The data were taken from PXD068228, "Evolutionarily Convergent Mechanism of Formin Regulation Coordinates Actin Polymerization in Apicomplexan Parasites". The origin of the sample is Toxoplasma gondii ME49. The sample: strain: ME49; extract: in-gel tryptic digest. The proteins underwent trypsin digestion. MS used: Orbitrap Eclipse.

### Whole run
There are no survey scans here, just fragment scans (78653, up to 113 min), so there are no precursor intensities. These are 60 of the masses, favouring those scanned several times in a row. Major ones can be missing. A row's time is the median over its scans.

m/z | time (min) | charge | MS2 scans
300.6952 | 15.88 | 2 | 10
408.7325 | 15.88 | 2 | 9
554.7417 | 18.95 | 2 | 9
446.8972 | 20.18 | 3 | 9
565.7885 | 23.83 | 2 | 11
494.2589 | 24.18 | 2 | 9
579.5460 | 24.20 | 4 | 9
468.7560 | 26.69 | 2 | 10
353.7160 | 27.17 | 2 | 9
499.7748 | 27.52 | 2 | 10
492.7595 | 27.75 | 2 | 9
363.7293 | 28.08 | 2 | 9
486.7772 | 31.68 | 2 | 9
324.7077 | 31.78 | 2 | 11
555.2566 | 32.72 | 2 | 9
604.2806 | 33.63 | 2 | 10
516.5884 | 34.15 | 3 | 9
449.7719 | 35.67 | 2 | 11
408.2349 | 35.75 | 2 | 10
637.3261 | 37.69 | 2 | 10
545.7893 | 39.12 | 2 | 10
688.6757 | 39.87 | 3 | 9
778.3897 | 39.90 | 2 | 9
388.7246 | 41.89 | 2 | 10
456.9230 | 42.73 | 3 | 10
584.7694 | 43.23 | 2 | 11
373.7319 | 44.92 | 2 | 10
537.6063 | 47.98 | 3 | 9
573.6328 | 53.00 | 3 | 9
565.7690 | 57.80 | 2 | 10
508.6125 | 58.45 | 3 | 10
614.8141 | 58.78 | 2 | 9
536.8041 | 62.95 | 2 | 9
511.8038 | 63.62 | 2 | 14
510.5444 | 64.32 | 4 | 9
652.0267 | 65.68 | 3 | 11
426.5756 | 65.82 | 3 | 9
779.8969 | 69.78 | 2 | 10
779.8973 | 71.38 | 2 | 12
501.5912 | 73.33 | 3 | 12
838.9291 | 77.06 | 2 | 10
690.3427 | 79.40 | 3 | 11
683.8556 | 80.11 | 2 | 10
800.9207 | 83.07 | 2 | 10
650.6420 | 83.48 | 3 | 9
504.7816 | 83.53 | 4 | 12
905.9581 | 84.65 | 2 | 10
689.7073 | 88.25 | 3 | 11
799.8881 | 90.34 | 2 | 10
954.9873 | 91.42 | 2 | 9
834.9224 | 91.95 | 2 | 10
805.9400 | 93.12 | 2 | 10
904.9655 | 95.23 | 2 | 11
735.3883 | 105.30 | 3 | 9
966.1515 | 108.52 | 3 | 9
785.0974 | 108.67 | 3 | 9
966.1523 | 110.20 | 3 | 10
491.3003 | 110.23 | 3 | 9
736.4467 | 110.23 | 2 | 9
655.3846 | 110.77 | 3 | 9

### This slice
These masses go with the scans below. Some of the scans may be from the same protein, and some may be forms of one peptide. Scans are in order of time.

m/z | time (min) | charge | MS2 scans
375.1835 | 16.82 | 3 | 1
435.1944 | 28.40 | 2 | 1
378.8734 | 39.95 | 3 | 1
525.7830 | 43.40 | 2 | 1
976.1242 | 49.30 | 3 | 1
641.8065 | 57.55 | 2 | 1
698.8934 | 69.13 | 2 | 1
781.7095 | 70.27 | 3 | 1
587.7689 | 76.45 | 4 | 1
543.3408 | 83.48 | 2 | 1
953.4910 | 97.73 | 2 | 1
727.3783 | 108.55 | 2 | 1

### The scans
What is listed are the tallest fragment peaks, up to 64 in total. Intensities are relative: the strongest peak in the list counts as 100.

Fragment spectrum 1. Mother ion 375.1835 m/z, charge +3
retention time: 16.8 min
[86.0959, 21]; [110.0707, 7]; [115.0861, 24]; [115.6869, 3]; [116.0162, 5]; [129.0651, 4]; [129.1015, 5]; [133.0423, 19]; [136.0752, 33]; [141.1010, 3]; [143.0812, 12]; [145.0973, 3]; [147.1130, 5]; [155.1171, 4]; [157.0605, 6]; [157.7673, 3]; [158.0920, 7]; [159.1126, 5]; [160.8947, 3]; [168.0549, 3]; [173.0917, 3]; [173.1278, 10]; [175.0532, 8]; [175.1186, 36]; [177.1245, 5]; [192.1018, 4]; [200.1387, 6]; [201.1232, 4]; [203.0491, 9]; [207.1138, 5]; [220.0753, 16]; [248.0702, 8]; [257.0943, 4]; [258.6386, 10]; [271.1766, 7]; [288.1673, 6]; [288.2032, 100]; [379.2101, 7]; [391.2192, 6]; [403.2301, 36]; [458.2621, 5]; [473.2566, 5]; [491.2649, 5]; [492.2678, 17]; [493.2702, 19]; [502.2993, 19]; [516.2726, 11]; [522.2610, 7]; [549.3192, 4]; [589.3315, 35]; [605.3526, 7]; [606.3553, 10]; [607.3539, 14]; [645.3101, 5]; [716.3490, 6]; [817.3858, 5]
Assignment: KRM[+15.9949]C[+57.0215]EDLR
Reliability: fairly confident
Also possible: none close
Assigned peaks:
y1 175.1186
y2 288.2032
y3 403.2301
y1-NH3 158.0920
y2-NH3 271.1766
Imm-L/I 86.0959
Imm-C(cam) 133.0423

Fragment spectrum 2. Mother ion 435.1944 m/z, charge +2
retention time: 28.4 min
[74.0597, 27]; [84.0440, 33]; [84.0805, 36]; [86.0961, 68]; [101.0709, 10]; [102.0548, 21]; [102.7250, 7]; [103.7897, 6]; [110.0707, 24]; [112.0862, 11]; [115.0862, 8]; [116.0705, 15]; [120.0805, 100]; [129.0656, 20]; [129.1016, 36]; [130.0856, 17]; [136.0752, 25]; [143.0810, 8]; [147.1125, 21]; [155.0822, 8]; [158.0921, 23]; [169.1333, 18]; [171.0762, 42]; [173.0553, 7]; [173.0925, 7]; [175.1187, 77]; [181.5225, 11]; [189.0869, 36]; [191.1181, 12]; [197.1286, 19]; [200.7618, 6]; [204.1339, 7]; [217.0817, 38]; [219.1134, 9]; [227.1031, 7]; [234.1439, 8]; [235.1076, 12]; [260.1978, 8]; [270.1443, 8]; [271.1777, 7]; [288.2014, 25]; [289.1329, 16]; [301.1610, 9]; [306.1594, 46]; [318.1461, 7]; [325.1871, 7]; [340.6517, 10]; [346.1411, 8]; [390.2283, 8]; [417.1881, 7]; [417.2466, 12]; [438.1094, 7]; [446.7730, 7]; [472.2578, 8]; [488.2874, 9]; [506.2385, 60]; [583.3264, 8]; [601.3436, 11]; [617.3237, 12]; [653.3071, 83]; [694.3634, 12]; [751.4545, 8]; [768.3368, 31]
Assignment: TDFAEMR
Reliability: confident
Also possible: none close
Assigned peaks:
y1 175.1187
y2 306.1594
y4 506.2385
y5 653.3071
y6 768.3368
b2 217.0817
y1-NH3 158.0921
y2-NH3 289.1329
y3-H2O 417.1881
b3-H2O 346.1411
a1 74.0597
a2 189.0869
internal FA-CO 191.1181
internal FA 219.1134
Imm-E-H2O 84.0440
Imm-E 102.0548
Imm-R-NH3 112.0862
Imm-F 120.0805
Likely co-fragmented peptide: GSRPGKPVQLTEAEIR, charge 4, m/z 435.25; its peaks: y2 288.2014, b3 301.1610, y3 417.2466, b6 583.3264, y5 617.3237

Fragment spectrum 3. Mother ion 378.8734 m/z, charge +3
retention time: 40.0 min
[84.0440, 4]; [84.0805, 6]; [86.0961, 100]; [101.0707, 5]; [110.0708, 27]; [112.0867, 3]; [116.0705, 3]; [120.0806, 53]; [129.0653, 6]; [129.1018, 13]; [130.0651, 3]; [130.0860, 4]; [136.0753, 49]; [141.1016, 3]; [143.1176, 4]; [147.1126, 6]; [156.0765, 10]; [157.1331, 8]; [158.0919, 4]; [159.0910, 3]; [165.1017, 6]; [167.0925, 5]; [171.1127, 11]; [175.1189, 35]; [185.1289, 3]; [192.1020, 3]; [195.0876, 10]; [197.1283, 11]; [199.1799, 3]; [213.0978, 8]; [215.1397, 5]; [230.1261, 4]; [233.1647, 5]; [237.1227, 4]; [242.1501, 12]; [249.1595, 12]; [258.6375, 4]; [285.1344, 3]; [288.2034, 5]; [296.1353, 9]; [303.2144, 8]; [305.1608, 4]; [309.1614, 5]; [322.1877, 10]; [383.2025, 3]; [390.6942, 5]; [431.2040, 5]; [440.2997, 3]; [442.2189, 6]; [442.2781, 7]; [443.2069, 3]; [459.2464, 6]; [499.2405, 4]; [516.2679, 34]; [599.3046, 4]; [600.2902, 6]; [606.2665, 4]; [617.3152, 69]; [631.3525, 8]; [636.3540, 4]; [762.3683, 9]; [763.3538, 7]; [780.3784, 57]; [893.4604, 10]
Assignment: IGALYTGHFR
Reliability: confident
Also possible: none close
Assigned peaks:
y1 175.1189
y2 322.1877
y3 459.2464
y3^2 230.1261
y4 516.2679
y4^2 258.6375
y5 617.3152
y5^2 309.1614
y6 780.3784
y6^2 390.6942
y7 893.4604
b2 171.1127
b3 242.1501
y1-NH3 158.0919
y2-NH3 305.1608
y3-NH3 442.2189
y4-NH3 499.2405
y5-H2O 599.3046
y5-NH3 600.2902
y6-H2O 762.3683
y6-NH3 763.3538
a2 143.1176
internal GA-CO 101.0707
internal GA 129.0653
internal AL-CO 157.1331
internal GH-CO 167.0925
internal AL 185.1289
internal GH 195.0876
internal HF 285.1344
internal TGH 296.1353
internal TGHF 443.2069
Imm-L/I 86.0961
Imm-H 110.0708
Imm-R-NH3 112.0867
Imm-F 120.0806
Imm-Y 136.0753

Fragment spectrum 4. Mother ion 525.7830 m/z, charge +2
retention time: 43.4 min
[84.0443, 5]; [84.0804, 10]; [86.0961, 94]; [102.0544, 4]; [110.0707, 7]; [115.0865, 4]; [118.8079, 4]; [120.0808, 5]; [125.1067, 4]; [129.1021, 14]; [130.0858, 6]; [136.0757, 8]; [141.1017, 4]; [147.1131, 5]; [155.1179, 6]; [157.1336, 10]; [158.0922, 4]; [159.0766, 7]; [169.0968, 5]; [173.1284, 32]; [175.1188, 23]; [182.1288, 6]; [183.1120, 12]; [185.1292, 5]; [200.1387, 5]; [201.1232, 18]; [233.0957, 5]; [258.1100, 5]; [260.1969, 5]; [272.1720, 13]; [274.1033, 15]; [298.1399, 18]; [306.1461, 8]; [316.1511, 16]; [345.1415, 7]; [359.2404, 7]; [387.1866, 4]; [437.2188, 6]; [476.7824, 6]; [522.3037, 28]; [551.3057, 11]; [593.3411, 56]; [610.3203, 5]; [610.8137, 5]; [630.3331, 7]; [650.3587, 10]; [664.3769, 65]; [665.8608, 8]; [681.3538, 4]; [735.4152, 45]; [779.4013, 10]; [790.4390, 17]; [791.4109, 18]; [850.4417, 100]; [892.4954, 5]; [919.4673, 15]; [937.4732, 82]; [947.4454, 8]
Assignment: LSDAAAYALR
Reliability: confident
Also possible: none close
Assigned peaks:
y1 175.1188
y3 359.2404
y4 522.3037
y5 593.3411
y6 664.3769
y7 735.4152
y8 850.4417
y9 937.4732
b2 201.1232
b3 316.1511
b4 387.1866
y1-NH3 158.0922
y9-H2O 919.4673
b2-H2O 183.1120
b3-H2O 298.1399
a2 173.1284
internal AL-CO 157.1336
internal AL 185.1292
internal DAA 258.1100
internal SDA 274.1033
internal AAY 306.1461
internal SDAA 345.1415
Imm-L/I 86.0961
Imm-Y 136.0757

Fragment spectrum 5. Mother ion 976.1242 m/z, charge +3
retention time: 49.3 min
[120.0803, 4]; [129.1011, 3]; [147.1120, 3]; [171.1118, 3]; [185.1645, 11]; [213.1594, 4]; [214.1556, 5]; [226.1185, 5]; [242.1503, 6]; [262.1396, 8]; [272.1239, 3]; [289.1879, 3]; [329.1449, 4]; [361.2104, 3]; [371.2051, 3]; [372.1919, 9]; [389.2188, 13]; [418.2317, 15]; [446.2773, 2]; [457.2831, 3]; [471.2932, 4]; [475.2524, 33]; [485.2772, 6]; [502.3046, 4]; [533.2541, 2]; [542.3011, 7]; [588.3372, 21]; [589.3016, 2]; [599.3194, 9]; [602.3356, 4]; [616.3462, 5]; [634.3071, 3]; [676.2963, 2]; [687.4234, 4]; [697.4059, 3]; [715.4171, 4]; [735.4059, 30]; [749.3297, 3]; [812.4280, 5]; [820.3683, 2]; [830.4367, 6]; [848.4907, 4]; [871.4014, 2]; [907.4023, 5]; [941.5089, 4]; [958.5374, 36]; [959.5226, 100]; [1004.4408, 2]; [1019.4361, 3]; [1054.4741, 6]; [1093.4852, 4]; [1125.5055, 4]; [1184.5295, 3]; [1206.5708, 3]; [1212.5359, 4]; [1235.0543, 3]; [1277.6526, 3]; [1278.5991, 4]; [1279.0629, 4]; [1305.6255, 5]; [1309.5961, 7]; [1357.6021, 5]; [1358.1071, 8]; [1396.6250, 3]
Assignment: VLGTSTTSGDRTEPQSPSAFSADTDEAAK
Reliability: confident
Also possible: none close
Assigned peaks:
y1 147.1120
y3 289.1879
y4 418.2317
y5 533.2541
y6 634.3071
y7 749.3297
y8 820.3683
y9 907.4023
y10 1054.4741
y11 1125.5055
y12 1212.5359
y13 1309.5961
y14 1396.6250
y23^2 1184.5295
y24^2 1235.0543
y27^2 1357.6021
b2 213.1594
b13 1305.6255
y1-H2O 129.1011
a2 185.1645
Imm-F 120.0803
y27^2+i 1358.1071

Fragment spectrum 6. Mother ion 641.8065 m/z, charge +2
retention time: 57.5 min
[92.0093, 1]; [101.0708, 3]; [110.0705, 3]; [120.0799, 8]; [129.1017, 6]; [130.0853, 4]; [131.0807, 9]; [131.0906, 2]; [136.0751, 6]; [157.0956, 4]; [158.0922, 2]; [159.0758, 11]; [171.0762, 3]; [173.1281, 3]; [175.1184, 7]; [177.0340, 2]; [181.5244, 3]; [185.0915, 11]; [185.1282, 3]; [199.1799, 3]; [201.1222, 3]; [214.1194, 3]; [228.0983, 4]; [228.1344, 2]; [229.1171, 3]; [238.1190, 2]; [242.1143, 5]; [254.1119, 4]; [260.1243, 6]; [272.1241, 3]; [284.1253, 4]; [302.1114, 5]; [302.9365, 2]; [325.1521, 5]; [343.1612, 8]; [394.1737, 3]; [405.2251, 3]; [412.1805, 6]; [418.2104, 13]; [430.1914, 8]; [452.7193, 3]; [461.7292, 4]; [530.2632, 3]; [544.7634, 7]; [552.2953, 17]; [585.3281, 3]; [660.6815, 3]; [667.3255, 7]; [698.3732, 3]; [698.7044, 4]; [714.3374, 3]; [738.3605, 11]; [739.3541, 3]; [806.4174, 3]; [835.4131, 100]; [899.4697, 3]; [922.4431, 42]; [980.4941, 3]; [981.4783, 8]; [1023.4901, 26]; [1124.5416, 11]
Assignment: SATTSPADFVMR
Reliability: confident
Also possible: none close
Assigned peaks:
y1 175.1184
y3 405.2251
y4 552.2953
y5 667.3255
y6 738.3605
y7 835.4131
y7^2 418.2104
y8 922.4431
y8^2 461.7292
y9 1023.4901
y10 1124.5416
b2 159.0758
b3 260.1243
y1-NH3 158.0922
y8-H2O^2 452.7193
b3-H2O 242.1143
b4-H2O 343.1612
b5-H2O 430.1914
a2 131.0807
internal SP-CO 157.0956
internal SP 185.0915
internal PAD 284.1253
internal PADFV 530.2632
Imm-F 120.0799

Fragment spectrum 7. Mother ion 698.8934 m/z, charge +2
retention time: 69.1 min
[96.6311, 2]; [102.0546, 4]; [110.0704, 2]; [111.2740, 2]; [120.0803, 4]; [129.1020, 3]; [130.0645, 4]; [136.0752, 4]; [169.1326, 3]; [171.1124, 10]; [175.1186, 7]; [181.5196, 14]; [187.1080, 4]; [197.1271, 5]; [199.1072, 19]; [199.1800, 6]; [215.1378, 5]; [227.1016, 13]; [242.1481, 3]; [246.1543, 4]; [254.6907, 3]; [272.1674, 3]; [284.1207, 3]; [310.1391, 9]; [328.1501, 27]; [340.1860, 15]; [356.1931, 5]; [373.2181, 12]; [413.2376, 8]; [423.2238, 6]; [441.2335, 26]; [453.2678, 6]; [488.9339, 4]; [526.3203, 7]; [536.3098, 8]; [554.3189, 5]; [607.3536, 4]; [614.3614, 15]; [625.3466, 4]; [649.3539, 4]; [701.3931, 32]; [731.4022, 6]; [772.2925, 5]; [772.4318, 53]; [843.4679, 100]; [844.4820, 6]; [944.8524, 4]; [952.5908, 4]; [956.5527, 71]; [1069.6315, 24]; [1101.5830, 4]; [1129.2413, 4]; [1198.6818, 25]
Assignment: TPELLAASGALPTR
Reliability: confident
Also possible: none close
Assigned peaks:
y1 175.1186
y3 373.2181
y6 614.3614
y7 701.3931
y8 772.4318
y9 843.4679
y10 956.5527
y11 1069.6315
y12 1198.6818
b2 199.1072
b3 328.1501
b4 441.2335
b5 554.3189
y3-NH3 356.1931
y11-H2O^2 526.3203
b3-H2O 310.1391
b4-H2O 423.2238
b5-H2O 536.3098
a2 171.1124
a4 413.2376
internal PE 227.1016
internal GAL 242.1481
internal PEL 340.1860
internal PELL 453.2678
Imm-E 102.0546

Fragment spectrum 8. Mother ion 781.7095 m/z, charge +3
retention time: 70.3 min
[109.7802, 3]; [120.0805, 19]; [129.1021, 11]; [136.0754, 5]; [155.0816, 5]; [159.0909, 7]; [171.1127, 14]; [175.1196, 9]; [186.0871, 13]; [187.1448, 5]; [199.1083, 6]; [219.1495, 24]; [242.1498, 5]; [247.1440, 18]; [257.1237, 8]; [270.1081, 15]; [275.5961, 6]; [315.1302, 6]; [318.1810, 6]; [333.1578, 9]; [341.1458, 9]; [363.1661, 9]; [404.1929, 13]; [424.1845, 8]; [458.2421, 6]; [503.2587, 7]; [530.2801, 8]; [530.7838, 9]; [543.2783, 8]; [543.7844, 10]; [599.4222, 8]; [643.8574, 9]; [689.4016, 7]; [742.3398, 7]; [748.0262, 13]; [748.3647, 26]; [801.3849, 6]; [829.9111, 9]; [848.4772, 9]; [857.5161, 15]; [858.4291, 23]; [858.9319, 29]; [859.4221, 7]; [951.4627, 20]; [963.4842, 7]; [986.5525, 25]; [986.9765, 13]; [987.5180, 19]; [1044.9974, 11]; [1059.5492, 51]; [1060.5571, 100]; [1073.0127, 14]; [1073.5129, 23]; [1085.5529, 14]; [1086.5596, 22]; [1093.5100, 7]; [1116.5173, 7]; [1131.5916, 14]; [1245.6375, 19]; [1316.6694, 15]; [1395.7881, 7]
Assignment: TPGDAWGGAEDGDKEEEVVIIR
Reliability: fairly confident
Also possible: none close
Assigned peaks:
y1 175.1196
y5 599.4222
y7 857.5161
y8 986.5525
y11^2 643.8574
y15^2 829.9111
y16^2 858.4291
y17^2 951.4627
y18^2 986.9765
y20^2 1073.0127
y21^3 748.0262
b2 199.1083
b5-H2O 424.1845
a2 171.1127
internal GGA 186.0871
internal PGD 270.1081
internal GGAE 315.1302
internal PGDA 341.1458
Imm-W 159.0909
y21^3+i 748.3647
y16^2+i 858.9319
y20^2+i 1073.5129

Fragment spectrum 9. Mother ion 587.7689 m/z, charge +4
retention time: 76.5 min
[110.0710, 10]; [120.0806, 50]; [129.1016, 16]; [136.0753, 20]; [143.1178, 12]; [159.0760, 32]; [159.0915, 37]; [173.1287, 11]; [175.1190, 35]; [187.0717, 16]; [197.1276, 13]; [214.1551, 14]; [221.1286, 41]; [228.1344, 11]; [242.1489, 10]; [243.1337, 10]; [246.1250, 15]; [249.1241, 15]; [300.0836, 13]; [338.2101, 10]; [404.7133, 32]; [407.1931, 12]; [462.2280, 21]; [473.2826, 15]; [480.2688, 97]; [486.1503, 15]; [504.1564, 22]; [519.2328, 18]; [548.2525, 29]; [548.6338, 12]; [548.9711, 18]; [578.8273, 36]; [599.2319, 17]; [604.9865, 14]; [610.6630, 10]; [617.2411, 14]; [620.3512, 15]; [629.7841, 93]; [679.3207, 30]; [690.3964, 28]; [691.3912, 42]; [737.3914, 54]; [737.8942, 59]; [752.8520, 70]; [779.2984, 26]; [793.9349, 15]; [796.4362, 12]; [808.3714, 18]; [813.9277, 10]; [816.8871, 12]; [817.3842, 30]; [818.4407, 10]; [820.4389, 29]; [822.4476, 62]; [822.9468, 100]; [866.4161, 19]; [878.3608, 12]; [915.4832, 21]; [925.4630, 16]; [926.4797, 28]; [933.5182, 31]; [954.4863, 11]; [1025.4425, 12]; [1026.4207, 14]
Assignment: DADDSIVQFVYGDDGRDPAHR
Reliability: confident
Also possible: none close
Assigned peaks:
y1 175.1190
y4 480.2688
y7^2 404.7133
y8^2 462.2280
y10^2 548.2525
y11^2 629.7841
y12^2 679.3207
y13^2 752.8520
y14^2 816.8871
y15^2 866.4161
b2 187.0717
b5 504.1564
b6 617.2411
y14-NH3^2 808.3714
b5-H2O 486.1503
b6-H2O 599.2319
a2 159.0760
Imm-H 110.0710
Imm-F 120.0806
Imm-Y 136.0753

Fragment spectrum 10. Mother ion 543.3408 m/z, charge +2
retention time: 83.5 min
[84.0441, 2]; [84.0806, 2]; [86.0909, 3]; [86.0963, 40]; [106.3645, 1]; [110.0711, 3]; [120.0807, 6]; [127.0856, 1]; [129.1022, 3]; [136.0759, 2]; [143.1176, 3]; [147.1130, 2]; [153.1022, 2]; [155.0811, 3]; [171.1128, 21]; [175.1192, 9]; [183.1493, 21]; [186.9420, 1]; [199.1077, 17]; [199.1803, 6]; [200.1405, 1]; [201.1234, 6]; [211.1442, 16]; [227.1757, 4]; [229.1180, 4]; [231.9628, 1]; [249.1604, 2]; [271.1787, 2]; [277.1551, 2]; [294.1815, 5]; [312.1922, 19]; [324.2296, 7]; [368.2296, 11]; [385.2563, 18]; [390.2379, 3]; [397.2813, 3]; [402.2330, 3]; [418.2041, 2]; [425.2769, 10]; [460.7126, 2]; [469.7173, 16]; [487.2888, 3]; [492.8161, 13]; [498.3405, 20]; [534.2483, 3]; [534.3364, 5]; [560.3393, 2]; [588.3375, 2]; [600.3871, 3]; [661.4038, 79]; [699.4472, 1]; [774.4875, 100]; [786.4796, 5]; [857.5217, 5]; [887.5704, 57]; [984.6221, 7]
Assignment: TPILYIPLR
Reliability: confident
Also possible: none close
Assigned peaks:
y1 175.1192
y3 385.2563
y4 498.3405
y5 661.4038
y6 774.4875
y7 887.5704
y8 984.6221
y8^2 492.8161
b2 199.1077
b3 312.1922
b4 425.2769
b5 588.3375
y2-NH3 271.1787
y3-NH3 368.2296
b3-H2O 294.1815
a2 171.1128
a4 397.2813
prec-H2O^2 534.3364
internal PI-CO 183.1493
internal IL-CO 199.1803
internal PI 211.1442
internal IL 227.1757
internal LY-CO 249.1604
internal LY 277.1551
internal PIL 324.2296
internal ILY 390.2379
internal PILY 487.2888
Imm-L/I 86.0963
Imm-Y 136.0759

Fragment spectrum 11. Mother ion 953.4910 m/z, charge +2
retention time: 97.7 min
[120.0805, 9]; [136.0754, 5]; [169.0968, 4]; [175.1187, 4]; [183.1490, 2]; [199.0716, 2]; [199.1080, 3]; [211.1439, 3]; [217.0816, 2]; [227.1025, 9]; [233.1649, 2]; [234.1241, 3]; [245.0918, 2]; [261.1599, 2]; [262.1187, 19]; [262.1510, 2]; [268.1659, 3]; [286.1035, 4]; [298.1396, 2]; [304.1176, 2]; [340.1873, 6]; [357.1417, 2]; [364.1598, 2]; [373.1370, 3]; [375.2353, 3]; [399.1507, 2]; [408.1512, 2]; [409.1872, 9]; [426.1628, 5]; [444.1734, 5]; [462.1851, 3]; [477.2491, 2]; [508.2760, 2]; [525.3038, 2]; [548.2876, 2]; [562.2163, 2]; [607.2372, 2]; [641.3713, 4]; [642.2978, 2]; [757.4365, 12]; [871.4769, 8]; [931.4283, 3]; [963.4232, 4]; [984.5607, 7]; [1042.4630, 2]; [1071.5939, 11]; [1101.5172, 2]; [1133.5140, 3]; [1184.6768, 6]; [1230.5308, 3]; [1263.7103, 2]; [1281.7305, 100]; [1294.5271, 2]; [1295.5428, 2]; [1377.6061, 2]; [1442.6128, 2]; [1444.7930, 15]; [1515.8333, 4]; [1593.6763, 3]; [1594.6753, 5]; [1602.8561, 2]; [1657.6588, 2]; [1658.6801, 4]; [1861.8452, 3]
Assignment: SSESAYPLSLNPWVLSR
Reliability: confident
Also possible: none close
Assigned peaks:
y1 175.1187
y2 262.1510
y3 375.2353
y6 757.4365
y7 871.4769
y8 984.5607
y9 1071.5939
y10 1184.6768
y11 1281.7305
y11^2 641.3713
y12 1444.7930
y13 1515.8333
y14 1602.8561
b3 304.1176
b5 462.1851
y11-H2O 1263.7103
b3-H2O 286.1035
b4-H2O 373.1370
b5-H2O 444.1734
b6-H2O 607.2372
internal PL-CO 183.1490
internal SE-H2O 199.0716
internal PL 211.1439
internal SE 217.0816
internal PLSLN 525.3038
Imm-Y 136.0754

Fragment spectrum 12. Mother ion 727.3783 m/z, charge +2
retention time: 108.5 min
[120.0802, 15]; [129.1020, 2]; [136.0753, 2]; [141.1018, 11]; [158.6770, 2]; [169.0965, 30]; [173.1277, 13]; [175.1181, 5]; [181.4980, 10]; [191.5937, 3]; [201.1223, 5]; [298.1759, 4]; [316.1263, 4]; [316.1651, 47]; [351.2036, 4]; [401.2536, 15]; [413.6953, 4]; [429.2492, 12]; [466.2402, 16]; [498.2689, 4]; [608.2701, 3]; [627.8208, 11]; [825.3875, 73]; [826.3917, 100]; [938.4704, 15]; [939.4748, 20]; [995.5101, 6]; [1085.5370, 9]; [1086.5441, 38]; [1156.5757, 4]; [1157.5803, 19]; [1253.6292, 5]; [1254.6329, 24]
Assignment: SLPAFLPFDFGSR
Reliability: confident
Also possible: none close
Assigned peaks:
y1 175.1181
y4 466.2402
y7 825.3875
y8 938.4704
y9 1085.5370
y10 1156.5757
y11 1253.6292
b2 201.1223
b3 298.1759
b4-H2O 351.2036
b5-H2O 498.2689
a2 173.1277
internal PAF 316.1651
internal LPAF 429.2492
Imm-F 120.0802

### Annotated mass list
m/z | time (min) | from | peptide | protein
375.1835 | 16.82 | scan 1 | KRM[+15.9949]C[+57.0215]EDLR | POLR1A
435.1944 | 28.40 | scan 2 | TDFAEMR | POLR1A
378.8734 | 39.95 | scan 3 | IGALYTGHFR | POLR1A
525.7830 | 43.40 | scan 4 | LSDAAAYALR | POLR1A
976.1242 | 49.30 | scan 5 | VLGTSTTSGDRTEPQSPSAFSADTDEAAK | POLR1A
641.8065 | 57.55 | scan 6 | SATTSPADFVMR | POLR1A
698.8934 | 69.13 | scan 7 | TPELLAASGALPTR | POLR1A
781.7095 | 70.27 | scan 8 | TPGDAWGGAEDGDKEEEVVIIR | POLR1A
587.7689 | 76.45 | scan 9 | DADDSIVQFVYGDDGRDPAHR | POLR1A
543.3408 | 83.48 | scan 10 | TPILYIPLR | POLR1A
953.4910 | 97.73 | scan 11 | SSESAYPLSLNPWVLSR | POLR1A
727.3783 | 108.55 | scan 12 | SLPAFLPFDFGSR | POLR1A

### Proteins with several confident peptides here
- Scans 1, 2, 3, 4, 5, 6, 7, 8, 9, 10, 11 and 12: 12 peptides of DNA-directed RNA polymerase subunit (POLR1A, S8F472). These scans cover residues 1108-1129, 1182-1193, 1320-1358, 1387-1403, 1407-1428, 1599-1608, 1691-1703, 1766-1786, 1987-1995 and 2143-2149 of its 2768 residues.